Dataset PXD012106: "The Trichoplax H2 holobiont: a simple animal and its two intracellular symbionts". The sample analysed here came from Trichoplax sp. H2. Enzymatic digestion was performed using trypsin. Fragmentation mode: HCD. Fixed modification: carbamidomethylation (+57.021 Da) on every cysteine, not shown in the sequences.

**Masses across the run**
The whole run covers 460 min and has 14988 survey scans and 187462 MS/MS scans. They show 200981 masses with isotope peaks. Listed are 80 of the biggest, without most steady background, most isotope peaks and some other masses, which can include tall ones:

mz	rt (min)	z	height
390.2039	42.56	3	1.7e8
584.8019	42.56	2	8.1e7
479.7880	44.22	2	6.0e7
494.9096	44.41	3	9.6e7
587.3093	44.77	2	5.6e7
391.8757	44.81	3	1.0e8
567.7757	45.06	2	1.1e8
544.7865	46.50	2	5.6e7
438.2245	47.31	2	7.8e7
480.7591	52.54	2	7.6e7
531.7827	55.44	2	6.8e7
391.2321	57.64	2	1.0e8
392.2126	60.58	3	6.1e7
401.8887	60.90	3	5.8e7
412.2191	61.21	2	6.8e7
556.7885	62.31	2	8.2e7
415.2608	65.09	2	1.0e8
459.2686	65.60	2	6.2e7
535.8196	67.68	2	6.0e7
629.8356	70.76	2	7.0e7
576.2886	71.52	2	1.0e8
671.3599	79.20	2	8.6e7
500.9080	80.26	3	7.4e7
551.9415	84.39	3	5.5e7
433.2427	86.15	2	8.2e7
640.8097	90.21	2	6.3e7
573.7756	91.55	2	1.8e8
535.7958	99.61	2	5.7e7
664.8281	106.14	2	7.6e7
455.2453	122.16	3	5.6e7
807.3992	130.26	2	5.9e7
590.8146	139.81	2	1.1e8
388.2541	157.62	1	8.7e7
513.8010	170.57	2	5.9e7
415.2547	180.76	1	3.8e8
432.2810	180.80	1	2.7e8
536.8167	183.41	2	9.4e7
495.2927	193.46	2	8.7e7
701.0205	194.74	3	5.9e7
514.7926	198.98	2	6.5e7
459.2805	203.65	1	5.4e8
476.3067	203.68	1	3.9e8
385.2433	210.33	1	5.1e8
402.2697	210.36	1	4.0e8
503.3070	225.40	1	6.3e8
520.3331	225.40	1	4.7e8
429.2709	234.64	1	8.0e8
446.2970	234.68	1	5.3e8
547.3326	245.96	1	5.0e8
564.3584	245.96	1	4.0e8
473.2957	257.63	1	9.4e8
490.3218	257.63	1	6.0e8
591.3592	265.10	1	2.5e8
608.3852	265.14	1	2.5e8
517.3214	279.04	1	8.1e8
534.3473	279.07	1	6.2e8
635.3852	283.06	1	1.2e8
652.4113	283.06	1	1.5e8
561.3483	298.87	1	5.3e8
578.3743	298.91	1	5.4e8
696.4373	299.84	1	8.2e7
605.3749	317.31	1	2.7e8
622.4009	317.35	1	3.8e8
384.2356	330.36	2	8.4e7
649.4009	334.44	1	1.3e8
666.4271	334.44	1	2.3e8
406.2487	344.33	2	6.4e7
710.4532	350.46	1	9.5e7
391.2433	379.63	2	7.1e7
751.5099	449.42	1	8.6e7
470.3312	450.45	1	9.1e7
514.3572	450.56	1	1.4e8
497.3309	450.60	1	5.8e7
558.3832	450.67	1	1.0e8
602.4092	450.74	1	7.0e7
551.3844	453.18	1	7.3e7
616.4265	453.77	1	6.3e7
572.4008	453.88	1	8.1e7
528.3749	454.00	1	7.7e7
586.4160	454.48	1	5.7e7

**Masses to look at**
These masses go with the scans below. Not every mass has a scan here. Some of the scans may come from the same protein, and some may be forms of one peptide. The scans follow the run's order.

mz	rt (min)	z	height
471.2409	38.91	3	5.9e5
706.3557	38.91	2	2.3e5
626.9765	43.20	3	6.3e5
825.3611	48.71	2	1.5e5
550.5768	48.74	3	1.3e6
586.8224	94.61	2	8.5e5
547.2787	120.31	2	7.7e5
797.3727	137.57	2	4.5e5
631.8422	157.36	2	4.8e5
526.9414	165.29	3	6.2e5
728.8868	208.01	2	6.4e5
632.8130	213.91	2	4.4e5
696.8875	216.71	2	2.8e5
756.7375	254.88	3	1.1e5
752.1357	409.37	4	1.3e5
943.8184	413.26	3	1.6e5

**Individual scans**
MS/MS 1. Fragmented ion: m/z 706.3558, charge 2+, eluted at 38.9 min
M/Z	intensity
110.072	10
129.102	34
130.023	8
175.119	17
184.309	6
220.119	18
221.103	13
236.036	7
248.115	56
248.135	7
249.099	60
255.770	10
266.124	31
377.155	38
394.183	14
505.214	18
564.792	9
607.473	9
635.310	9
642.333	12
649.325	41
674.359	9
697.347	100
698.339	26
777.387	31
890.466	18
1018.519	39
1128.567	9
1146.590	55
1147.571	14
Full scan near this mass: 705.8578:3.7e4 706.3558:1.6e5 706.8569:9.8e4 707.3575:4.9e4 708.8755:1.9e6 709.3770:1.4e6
Ranking:
1. QHQQLQSAASSAR | firm
Source protein: GYF domain-containing protein (TRIADDRAFT_57541, B3RZQ7, Trichoplax adhaerens)
Assignments: 110.072 (imm(H)) | 175.119 (y1) | 248.115 (b2-H2O) | 249.099 (b2-NH3) | 266.124 (b2) | 377.155 (b3-NH3) | 394.183 (b3) | 505.214 (b4-NH3) | 564.792 (y11-H2O(2+)) | 642.333 (y12(2+)) | 649.325 (y7) | 697.347 (precursor-H2O(2+)) | 777.387 (y8) | 890.466 (y9) | 1018.519 (y10) | 1128.567 (y11-H2O) | 1146.590 (y11)

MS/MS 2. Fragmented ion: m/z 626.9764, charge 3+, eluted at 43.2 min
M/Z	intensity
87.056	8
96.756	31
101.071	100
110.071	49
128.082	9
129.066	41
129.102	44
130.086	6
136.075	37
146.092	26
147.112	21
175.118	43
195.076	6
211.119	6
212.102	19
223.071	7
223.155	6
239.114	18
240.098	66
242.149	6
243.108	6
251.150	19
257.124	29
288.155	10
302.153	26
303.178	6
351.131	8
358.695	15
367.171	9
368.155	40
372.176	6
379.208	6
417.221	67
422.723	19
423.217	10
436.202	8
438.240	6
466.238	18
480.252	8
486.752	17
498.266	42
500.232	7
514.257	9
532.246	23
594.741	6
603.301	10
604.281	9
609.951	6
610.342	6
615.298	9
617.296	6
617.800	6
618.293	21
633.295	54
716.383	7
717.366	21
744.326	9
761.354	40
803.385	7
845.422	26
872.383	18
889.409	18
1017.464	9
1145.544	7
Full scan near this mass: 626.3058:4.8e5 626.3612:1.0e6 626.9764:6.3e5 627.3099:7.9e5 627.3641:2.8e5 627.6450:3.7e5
Ranking:
1. QQQVHLQQQQTDQNR | firm
Source protein: GYF domain-containing protein (TRIADDRAFT_57541, B3RZQ7, Trichoplax adhaerens)
Assignments: 87.056 (imm(N)) | 101.071 (a1) | 110.071 (imm(H)) | 175.118 (y1) | 223.155 (int. HL-CO) | 239.114 (b2-H2O) | 240.098 (b2-NH3) | 242.149 (int. LQ) | 243.108 (int. QN) | 251.150 (int. HL) | 257.124 (b2) | 302.153 (b5-H2O(2+)) | 358.695 (b6-H2O(2+)) | 367.171 (b3-H2O) | 368.155 (b3-NH3) | 372.176 (y6-H2O(2+)) | 379.208 (int. HLQ) | 417.221 (y3) | 422.723 (b7-H2O(2+)) | 423.217 (b7-NH3(2+)) | 436.202 (y7-H2O(2+)) | 466.238 (b4-H2O) | 486.752 (b8-H2O(2+)) | 498.266 (int. LQQQ) | 500.232 (y8-H2O(2+)) | 532.246 (y4) | 603.301 (b5-H2O) | 604.281 (b5-NH3) | 615.298 (b10-NH3(2+)) | 633.295 (y5) | 716.383 (b6-H2O) | 717.366 (b6-NH3) | 744.326 (y6-NH3) | 761.354 (y6) | 803.385 (y13-NH3(2+)) | 845.422 (b7-NH3) | 872.383 (y7-NH3) | 889.409 (y7) | 1017.464 (y8)

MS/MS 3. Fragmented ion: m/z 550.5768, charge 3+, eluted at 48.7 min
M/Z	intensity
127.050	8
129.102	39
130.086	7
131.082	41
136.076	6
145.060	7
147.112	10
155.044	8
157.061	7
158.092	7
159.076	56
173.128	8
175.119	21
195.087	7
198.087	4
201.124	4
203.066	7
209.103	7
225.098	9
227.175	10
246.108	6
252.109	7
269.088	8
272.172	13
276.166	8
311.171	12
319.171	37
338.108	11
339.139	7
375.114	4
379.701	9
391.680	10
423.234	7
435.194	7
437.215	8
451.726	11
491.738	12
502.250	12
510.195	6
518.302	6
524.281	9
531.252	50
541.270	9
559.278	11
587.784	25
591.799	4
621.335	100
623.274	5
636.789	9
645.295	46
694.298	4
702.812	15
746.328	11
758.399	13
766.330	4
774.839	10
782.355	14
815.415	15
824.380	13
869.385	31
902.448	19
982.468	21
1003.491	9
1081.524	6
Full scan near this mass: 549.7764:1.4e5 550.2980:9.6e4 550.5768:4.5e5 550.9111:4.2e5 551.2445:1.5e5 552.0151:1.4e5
Ranking:
1. TGSDDGNTSGHPTFTR | firm
Source protein: GYF domain-containing protein (TRIADDRAFT_57541, B3RZQ7, Trichoplax adhaerens)
Assignments: 127.050 (int. GS-H2O) | 131.082 (a2) | 145.060 (int. GS) | 158.092 (y1-NH3) | 159.076 (b2) | 175.119 (y1) | 195.087 (int. GH) | 203.066 (int. SD) | 246.108 (b3) | 276.166 (y2) | 311.171 (y5(2+)) | 375.114 (int. GSDD) | 379.701 (y6(2+)) | 423.234 (y3) | 451.726 (y8(2+)) | 502.250 (y9(2+)) | 524.281 (y4) | 559.278 (y10(2+)) | 587.784 (y11(2+)) | 621.335 (y5) | 636.789 (y12-NH3(2+)) | 645.295 (y12(2+)) | 694.298 (y13-NH3(2+)) | 702.812 (y13(2+)) | 746.328 (y14(2+)) | 758.399 (y6) | 766.330 (y15-NH3(2+)) | 774.839 (y15(2+)) | 815.415 (y7) | 902.448 (y8) | 1003.491 (y9)

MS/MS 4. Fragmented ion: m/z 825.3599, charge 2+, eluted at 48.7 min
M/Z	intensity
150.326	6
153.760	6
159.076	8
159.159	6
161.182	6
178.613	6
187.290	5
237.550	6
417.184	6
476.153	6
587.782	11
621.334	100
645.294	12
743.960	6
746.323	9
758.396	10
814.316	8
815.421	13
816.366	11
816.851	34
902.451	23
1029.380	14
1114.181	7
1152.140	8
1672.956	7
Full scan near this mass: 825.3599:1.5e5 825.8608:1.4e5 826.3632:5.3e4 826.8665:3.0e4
Same neutral mass as scan 3, in a different charge state and at about the same time. The peaks in common include that scan's b2, y5, y6, y7, y8, y11(2+), y12(2+) and y14(2+).
Ranking:
1. TGSDDGNTSGHPTFTR | good
Source protein: GYF domain-containing protein (TRIADDRAFT_57541, B3RZQ7, Trichoplax adhaerens)
Assignments: 159.076 (b2) | 476.153 (b5) | 587.782 (y11(2+)) | 621.334 (y5) | 645.294 (y12(2+)) | 746.323 (y14(2+)) | 758.396 (y6) | 815.421 (y7) | 816.366 (precursor-H2O(2+)) | 816.851 (precursor-NH3(2+)) | 902.451 (y8) | 1029.380 (b11)

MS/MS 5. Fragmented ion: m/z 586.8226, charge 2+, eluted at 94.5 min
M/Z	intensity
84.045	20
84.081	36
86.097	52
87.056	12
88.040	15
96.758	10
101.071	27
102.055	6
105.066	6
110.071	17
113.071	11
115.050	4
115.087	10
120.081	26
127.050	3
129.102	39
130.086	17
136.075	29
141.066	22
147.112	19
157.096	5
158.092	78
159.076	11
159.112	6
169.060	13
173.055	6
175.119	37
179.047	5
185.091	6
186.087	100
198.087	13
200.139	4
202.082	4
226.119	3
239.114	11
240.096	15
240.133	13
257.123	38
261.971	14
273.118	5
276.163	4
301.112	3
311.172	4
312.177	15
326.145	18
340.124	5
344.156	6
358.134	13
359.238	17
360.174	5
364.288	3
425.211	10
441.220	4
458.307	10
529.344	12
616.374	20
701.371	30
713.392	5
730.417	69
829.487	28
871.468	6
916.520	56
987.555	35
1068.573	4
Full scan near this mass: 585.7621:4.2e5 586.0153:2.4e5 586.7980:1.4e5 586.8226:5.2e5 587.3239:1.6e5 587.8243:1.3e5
Ranking:
1. NAASVNSAVALR | firm
Source protein: GYF domain-containing protein (TRIADDRAFT_57541, B3RZQ7, Trichoplax adhaerens)
Assignments: 86.097 (imm(L/I)) | 87.056 (a1) | 141.066 (int. AS-H2O) | 158.092 (a2) | 159.076 (int. AS) | 169.060 (b2-NH3) | 175.119 (y1) | 186.087 (b2) | 202.082 (int. NS) | 239.114 (b3-H2O) | 240.096 (b3-NH3) | 257.123 (b3) | 273.118 (int. NSA) | 326.145 (b4-H2O) | 344.156 (b4) | 359.238 (y3) | 425.211 (b5-H2O) | 458.307 (y4) | 529.344 (y5) | 616.374 (y6) | 713.392 (y7-NH3) | 730.417 (y7) | 829.487 (y8) | 916.520 (y9) | 987.555 (y10)

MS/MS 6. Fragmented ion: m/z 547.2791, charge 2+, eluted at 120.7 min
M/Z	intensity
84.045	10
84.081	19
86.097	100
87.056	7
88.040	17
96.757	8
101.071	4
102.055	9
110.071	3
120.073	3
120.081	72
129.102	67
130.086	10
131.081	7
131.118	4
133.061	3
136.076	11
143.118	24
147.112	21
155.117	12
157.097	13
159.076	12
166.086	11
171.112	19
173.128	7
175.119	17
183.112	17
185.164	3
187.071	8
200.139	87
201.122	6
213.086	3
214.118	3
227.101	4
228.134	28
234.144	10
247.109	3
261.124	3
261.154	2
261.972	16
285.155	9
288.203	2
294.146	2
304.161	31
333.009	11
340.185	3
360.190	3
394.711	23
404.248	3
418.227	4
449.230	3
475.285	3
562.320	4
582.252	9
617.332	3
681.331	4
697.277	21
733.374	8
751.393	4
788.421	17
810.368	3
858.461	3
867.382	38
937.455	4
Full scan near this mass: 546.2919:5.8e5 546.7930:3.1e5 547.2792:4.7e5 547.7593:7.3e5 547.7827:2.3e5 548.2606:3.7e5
Ranking:
1. SAFPELSTNK | firm
Source protein: GYF domain-containing protein (TRIADDRAFT_57541, B3RZQ7, Trichoplax adhaerens)
Assignments: 84.045 (imm(E-H2O)) | 84.081 (imm(K-NH3)) | 86.097 (imm(L/I)) | 87.056 (imm(N)) | 102.055 (imm(E)) | 120.081 (imm(F)) | 129.102 (y1-H2O) | 130.086 (y1-NH3) | 131.081 (a2) | 147.112 (y1) | 159.076 (b2) | 261.154 (y2) | 340.185 (int. PEL) | 394.711 (y7(2+)) | 449.230 (y4) | 562.320 (y5) | 788.421 (y7)
Probably co-isolated: NLGIDYDER, charge 2, m/z 547.76; its peaks: 175.119 (y1) | 228.134 (b2) | 285.155 (b3) | 304.161 (y2) | 582.252 (y4) | 697.277 (y5) | 867.382 (y7)

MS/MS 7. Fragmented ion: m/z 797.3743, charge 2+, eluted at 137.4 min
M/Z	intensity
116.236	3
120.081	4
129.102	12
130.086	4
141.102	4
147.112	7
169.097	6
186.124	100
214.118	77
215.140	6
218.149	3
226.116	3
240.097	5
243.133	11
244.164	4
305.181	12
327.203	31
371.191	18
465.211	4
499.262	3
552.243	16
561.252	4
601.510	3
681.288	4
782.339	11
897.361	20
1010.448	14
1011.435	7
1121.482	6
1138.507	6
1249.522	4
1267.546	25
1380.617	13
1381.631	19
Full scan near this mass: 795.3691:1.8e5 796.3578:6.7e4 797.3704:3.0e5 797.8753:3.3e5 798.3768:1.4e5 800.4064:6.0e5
Ranking:
1. NVIEQLDTESCSAK | firm
Source protein: GYF domain-containing protein (TRIADDRAFT_57541, B3RZQ7, Trichoplax adhaerens)
Assignments: 129.102 (y1-H2O) | 130.086 (y1-NH3) | 147.112 (y1) | 186.124 (a2) | 214.118 (b2) | 215.140 (int. IE-CO) | 218.149 (y2) | 243.133 (int. IE) | 305.181 (y3) | 327.203 (b3) | 371.191 (int. IEQ) | 465.211 (y4) | 552.243 (y5) | 681.288 (y6) | 782.339 (y7) | 897.361 (y8) | 1010.448 (y9) | 1121.482 (y10-NH3) | 1138.507 (y10) | 1249.522 (y11-H2O) | 1267.546 (y11) | 1380.617 (y12) | 1381.631 (y12 13C)

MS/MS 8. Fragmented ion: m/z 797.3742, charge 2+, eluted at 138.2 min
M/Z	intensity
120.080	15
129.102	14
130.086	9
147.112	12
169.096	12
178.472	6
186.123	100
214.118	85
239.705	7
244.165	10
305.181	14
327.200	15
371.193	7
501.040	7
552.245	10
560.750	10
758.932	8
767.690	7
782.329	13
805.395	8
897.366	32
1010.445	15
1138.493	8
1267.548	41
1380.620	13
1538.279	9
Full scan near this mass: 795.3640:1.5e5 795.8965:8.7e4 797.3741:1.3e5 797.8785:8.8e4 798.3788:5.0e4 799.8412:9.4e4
Same precursor as scan 7. The peaks in common include that scan's y3, y5, y7, y8, y9, y10, y11 and y12.
Ranking:
1. NVIEQLDTESCSAK | firm
Source protein: GYF domain-containing protein (TRIADDRAFT_57541, B3RZQ7, Trichoplax adhaerens)
Assignments: 129.102 (y1-H2O) | 130.086 (y1-NH3) | 147.112 (y1) | 186.123 (a2) | 214.118 (b2) | 305.181 (y3) | 327.200 (b3) | 371.193 (int. IEQ) | 552.245 (y5) | 560.750 (y10-H2O(2+)) | 782.329 (y7) | 897.366 (y8) | 1010.445 (y9) | 1138.493 (y10) | 1267.548 (y11) | 1380.620 (y12)

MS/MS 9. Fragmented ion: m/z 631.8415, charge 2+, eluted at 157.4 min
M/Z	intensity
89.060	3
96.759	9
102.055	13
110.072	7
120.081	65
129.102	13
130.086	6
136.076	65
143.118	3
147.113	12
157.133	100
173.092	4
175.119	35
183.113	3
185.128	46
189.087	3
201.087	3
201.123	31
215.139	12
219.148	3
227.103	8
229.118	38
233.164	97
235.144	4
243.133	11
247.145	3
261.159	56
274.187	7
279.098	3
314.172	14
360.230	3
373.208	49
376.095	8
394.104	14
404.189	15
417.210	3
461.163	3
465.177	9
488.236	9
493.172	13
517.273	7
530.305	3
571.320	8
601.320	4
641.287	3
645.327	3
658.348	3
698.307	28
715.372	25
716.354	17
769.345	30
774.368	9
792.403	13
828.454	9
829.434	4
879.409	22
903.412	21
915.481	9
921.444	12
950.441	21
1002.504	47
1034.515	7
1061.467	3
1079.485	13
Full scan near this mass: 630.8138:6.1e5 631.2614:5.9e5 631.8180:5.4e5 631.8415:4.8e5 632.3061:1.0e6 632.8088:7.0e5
Ranking:
1. FISSLGSPAEVR | firm
Source protein: GYF domain-containing protein (TRIADDRAFT_57541, B3RZQ7, Trichoplax adhaerens)
Assignments: 102.055 (imm(E)) | 120.081 (imm(F)) | 175.119 (y1) | 233.164 (a2) | 261.159 (b2) | 274.187 (y2) | 417.210 (b4-H2O) | 571.320 (y5) | 658.348 (y6) | 715.372 (y7) | 828.454 (y8) | 915.481 (y9)
Probably co-isolated: ALEAYDLDPEK, charge 2, m/z 632.31; its peaks: 147.113 (y1) | 185.128 (b2) | 314.172 (b3) | 373.208 (y3) | 488.236 (y4) | 601.320 (y5) | 879.409 (y7) | 950.441 (y8) | 1079.485 (y9)

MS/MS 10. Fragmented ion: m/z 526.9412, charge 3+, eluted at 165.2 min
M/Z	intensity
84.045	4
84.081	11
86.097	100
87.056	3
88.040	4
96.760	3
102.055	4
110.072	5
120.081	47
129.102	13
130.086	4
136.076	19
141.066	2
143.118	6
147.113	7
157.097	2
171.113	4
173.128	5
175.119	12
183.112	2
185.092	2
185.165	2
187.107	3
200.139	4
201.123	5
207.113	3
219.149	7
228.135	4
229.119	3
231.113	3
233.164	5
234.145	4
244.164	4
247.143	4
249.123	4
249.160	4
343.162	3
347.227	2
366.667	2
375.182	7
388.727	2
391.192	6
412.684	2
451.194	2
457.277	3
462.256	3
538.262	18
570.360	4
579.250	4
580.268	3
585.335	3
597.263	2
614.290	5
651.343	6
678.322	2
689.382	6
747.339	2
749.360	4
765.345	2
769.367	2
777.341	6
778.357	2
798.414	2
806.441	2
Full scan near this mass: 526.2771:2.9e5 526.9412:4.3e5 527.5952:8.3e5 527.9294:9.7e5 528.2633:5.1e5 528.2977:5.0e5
Ranking:
1. LDRDNYINIDLSK | firm
Source protein: Metalloendopeptidase (TRIADDRAFT_8107, B3RTC7, Trichoplax adhaerens)
Assignments: 84.081 (imm(K-NH3)) | 86.097 (imm(L/I)) | 87.056 (imm(N)) | 88.040 (imm(D)) | 129.102 (y1-H2O) | 130.086 (y1-NH3) | 136.076 (imm(Y)) | 147.113 (y1) | 201.123 (a2) | 229.119 (b2) | 234.145 (y2) | 343.162 (int. NID) | 347.227 (y3) | 462.256 (y4) | 597.263 (b5-NH3) | 614.290 (b5) | 689.382 (y6)
Probably co-isolated: ETTHQVSFLFTDR, charge 3, m/z 527.60; its peaks: 175.119 (y1) | 391.192 (y3) | 538.262 (y4) | 651.343 (y5) | 798.414 (y6)

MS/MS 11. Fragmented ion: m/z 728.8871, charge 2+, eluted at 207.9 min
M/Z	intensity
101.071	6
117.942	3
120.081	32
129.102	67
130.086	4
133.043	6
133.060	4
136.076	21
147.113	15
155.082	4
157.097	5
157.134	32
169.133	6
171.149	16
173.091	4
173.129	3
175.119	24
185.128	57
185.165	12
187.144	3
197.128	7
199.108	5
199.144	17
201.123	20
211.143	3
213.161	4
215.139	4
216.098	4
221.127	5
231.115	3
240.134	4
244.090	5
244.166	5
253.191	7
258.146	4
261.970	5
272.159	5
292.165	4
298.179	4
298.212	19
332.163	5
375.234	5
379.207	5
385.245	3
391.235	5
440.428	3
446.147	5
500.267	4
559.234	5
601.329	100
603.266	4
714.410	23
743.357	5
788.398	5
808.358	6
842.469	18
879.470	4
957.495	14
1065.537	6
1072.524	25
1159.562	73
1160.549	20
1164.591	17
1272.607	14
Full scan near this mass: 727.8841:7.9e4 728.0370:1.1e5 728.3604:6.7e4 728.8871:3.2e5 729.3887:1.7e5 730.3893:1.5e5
Ranking:
1. LAISDDQLPESLR | firm
Source protein: GYF domain-containing protein (TRIADDRAFT_57541, B3RZQ7, Trichoplax adhaerens)
Assignments: 101.071 (imm(Q)) | 157.134 (a2) | 173.129 (int. IS-CO) | 175.119 (y1) | 185.128 (b2) | 201.123 (int. IS) | 211.143 (int. LP) | 216.098 (int. DQ-CO) | 244.090 (int. DQ) | 272.159 (int. AIS) | 298.212 (b3) | 375.234 (y3) | 385.245 (b4) | 500.267 (b5) | 601.329 (y5) | 714.410 (y6) | 743.357 (b7) | 842.469 (y7) | 957.495 (y8) | 1072.524 (y9) | 1159.562 (y10)

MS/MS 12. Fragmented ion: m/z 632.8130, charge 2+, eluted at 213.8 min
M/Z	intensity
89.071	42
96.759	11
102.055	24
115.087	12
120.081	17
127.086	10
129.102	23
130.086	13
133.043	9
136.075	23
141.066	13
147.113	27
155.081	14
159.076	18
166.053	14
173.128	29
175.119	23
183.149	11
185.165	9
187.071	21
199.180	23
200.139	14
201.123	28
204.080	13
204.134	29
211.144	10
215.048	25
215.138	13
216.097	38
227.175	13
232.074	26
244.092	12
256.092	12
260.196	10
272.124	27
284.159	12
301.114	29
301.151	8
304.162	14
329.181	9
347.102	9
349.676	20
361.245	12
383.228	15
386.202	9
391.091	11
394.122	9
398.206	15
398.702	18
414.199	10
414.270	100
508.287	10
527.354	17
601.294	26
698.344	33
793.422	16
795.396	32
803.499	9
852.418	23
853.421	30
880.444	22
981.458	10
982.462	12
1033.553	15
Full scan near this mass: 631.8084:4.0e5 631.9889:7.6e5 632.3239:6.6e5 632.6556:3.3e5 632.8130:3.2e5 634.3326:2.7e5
Ranking:
1. ACDDYLLPLGK | firm
Source protein: GYF domain-containing protein (TRIADDRAFT_57541, B3RZQ7, Trichoplax adhaerens)
Assignments: 129.102 (y1-H2O) | 130.086 (y1-NH3) | 133.043 (imm(C(cam))) | 136.075 (imm(Y)) | 147.113 (y1) | 204.080 (a2) | 204.134 (y2) | 232.074 (b2) | 347.102 (b3) | 391.091 (int. CDD) | 394.122 (int. DDY) | 414.270 (y4) | 527.354 (y5) | 803.499 (y7) | 1033.553 (y9)

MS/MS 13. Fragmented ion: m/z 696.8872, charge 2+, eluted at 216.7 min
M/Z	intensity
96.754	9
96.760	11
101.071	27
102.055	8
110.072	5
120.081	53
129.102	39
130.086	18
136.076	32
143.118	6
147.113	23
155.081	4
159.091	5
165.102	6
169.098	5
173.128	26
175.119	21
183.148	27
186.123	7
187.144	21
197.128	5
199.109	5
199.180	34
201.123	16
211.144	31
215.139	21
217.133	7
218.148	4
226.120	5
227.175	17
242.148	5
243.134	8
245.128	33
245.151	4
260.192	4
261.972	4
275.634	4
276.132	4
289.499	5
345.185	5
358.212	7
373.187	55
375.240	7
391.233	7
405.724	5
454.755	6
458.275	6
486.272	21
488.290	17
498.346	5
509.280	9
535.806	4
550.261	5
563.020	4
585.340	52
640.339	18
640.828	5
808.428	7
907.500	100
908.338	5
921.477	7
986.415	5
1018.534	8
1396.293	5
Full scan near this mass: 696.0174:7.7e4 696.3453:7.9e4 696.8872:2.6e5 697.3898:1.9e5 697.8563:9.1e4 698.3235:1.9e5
Ranking:
1. IPFQPGPAPPPFK | firm
Source protein: GYF domain-containing protein (TRIADDRAFT_57541, B3RZQ7, Trichoplax adhaerens)
Assignments: 101.071 (imm(Q)) | 120.081 (imm(F)) | 129.102 (y1-H2O) | 130.086 (y1-NH3) | 147.113 (y1) | 155.081 (int. PG) | 169.098 (int. PA) | 183.148 (a2) | 211.144 (b2) | 217.133 (int. PF-CO) | 226.120 (int. QP) | 245.128 (int. PF) | 276.132 (int. FQ) | 358.212 (b3) | 373.187 (int. PFQ) | 391.233 (y3) | 405.724 (y8(2+)) | 458.275 (a4) | 486.272 (b4) | 488.290 (y4) | 585.340 (y5) | 640.339 (b6) | 808.428 (b8) | 907.500 (y9) | 1018.534 (y10-NH3)

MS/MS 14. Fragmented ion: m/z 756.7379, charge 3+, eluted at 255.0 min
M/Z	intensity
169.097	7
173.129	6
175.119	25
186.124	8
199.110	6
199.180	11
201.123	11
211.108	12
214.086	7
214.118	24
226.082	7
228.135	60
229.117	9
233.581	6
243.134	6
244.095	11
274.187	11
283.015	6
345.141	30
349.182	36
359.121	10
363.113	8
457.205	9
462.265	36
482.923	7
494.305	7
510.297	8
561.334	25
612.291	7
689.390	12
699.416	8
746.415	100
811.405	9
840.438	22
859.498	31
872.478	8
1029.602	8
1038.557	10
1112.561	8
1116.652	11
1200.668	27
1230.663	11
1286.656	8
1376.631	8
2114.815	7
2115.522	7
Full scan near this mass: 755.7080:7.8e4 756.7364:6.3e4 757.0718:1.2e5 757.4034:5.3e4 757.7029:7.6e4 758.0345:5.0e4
Ranking:
1. VQPTSGNSGPINSGLLGQVISSR | firm
Source protein: GYF domain-containing protein (TRIADDRAFT_57541, B3RZQ7, Trichoplax adhaerens)
Assignments: 173.129 (int. IS-CO) | 175.119 (y1) | 201.123 (int. IS) | 211.108 (b2-NH3) | 228.135 (b2) | 349.182 (y3) | 457.205 (int. PTSGN) | 462.265 (y4) | 561.334 (y5) | 689.390 (y6) | 746.415 (y7) | 859.498 (y8) | 1029.602 (y10) | 1230.663 (y12)

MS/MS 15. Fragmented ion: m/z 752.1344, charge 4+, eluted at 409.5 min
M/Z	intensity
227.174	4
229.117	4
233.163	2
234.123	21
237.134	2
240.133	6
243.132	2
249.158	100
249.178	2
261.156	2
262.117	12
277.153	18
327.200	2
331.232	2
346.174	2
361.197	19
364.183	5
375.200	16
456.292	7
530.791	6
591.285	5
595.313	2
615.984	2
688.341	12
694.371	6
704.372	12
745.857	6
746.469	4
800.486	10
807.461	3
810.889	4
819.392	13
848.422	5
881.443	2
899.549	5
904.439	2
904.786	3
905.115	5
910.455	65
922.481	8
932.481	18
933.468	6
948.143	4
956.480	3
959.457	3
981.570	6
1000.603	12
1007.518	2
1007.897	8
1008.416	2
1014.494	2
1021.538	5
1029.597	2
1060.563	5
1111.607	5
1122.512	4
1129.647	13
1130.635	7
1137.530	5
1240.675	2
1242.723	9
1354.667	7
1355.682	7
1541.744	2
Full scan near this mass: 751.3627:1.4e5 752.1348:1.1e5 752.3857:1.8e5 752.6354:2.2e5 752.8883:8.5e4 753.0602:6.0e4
Ranking:
1. YISVLRPSLLDEEDGEEKIDLTEWR | firm
Source protein: protein-serine/threonine phosphatase (TRIADDRAFT_56332, B3RXU3, Trichoplax adhaerens)
Assignments: 227.174 (int. LL) | 229.117 (int. LD) | 249.158 (a2) | 277.153 (b2) | 346.174 (b3-H2O) | 361.197 (y2) | 364.183 (b3) | 456.292 (int. SVLR) | 530.791 (y8(2+)) | 591.285 (y4) | 595.313 (y9(2+)) | 688.341 (y11(2+)) | 704.372 (y5) | 745.857 (y12(2+)) | 819.392 (y6) | 848.422 (y21(3+)) | 881.443 (y22(3+)) | 910.455 (y23(3+)) | 932.481 (y7) | 948.143 (y24(3+)) | 1029.597 (b9) | 1060.563 (y8) | 1137.530 (y19(2+)) | 1240.675 (b11-NH3)

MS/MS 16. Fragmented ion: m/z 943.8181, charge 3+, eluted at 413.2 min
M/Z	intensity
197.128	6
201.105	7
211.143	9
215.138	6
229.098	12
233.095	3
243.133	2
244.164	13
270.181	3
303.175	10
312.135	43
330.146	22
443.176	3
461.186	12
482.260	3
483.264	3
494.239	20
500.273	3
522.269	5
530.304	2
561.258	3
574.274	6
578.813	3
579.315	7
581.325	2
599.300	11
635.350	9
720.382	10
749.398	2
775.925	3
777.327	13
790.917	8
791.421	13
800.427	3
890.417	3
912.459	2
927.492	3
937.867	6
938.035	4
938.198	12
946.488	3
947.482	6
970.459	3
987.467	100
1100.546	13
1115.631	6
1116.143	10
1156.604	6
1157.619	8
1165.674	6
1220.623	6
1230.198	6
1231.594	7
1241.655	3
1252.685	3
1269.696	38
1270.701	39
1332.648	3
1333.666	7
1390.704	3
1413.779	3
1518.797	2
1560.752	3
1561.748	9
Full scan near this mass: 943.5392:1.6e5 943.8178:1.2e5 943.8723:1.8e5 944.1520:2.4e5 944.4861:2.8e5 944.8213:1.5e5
Ranking:
1. CPVLLHPEPLLPMTMIPLSEEEQR | firm
Source protein: GYF domain-containing protein (TRIADDRAFT_57541, B3RZQ7, Trichoplax adhaerens)
Assignments: 197.128 (int. PV) | 201.105 (int. PM-CO) | 211.143 (int. PL) | 229.098 (int. PM) | 233.095 (int. MT) | 303.175 (y2) | 312.135 (int. PMT-H2O) | 330.146 (int. PMT) | 461.186 (int. PMTM) | 494.239 (y8(2+)) | 522.269 (b9(2+)) | 561.258 (y4) | 574.274 (int. PMTMI) | 578.813 (b10(2+)) | 635.350 (b11(2+)) | 720.382 (b6) | 749.398 (b13(2+)) | 777.327 (y6) | 790.917 (b14-H2O(2+)) | 791.421 (b14-H2O(2+) 13C) | 890.417 (y7) | 946.488 (b8) | 970.459 (y8-NH3) | 987.467 (y8) | 1100.546 (y9) | 1156.604 (b10) | 1231.594 (y10) | 1269.696 (b11) | 1270.701 (b11 13C) | 1332.648 (y11) | 1560.752 (y13)

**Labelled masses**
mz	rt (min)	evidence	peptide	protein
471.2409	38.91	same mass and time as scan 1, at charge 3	QHQQLQSAASSAR	GYF domain-containing protein (B3RZQ7)
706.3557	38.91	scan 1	QHQQLQSAASSAR	GYF domain-containing protein (B3RZQ7)
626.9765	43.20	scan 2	QQQVHLQQQQTDQNR	GYF domain-containing protein (B3RZQ7)
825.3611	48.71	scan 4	TGSDDGNTSGHPTFTR	GYF domain-containing protein (B3RZQ7)
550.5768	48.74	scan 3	TGSDDGNTSGHPTFTR	GYF domain-containing protein (B3RZQ7)
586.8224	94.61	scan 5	NAASVNSAVALR	GYF domain-containing protein (B3RZQ7)
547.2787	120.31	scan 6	SAFPELSTNK	GYF domain-containing protein (B3RZQ7)
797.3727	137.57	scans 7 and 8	NVIEQLDTESCSAK	GYF domain-containing protein (B3RZQ7)
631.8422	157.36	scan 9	FISSLGSPAEVR	GYF domain-containing protein (B3RZQ7)
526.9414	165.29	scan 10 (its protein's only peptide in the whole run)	LDRDNYINIDLSK	Metalloendopeptidase (B3RTC7) (rests on one peptide)
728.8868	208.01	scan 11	LAISDDQLPESLR	GYF domain-containing protein (B3RZQ7)
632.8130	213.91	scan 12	ACDDYLLPLGK	GYF domain-containing protein (B3RZQ7)
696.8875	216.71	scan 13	IPFQPGPAPPPFK	GYF domain-containing protein (B3RZQ7)
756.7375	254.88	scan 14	VQPTSGNSGPINSGLLGQVISSR	GYF domain-containing protein (B3RZQ7)
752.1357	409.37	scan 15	YISVLRPSLLDEEDGEEKIDLTEWR	protein-serine/threonine phosphatase (B3RXU3)
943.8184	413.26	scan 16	CPVLLHPEPLLPMTMIPLSEEEQR	GYF domain-containing protein (B3RZQ7)

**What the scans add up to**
- Scans 1, 2, 3, 4, 5, 6, 7, 8, 9, 11, 12, 13, 14 and 16: 12 peptides of GYF domain-containing protein (TRIADDRAFT_57541, B3RZQ7, Trichoplax adhaerens). These scans cover residues 72-107, 137-152, 363-389, 464-474, 482-494, 709-721, 764-778, 848-870, 908-917 and 966-977 of its 1098 residues.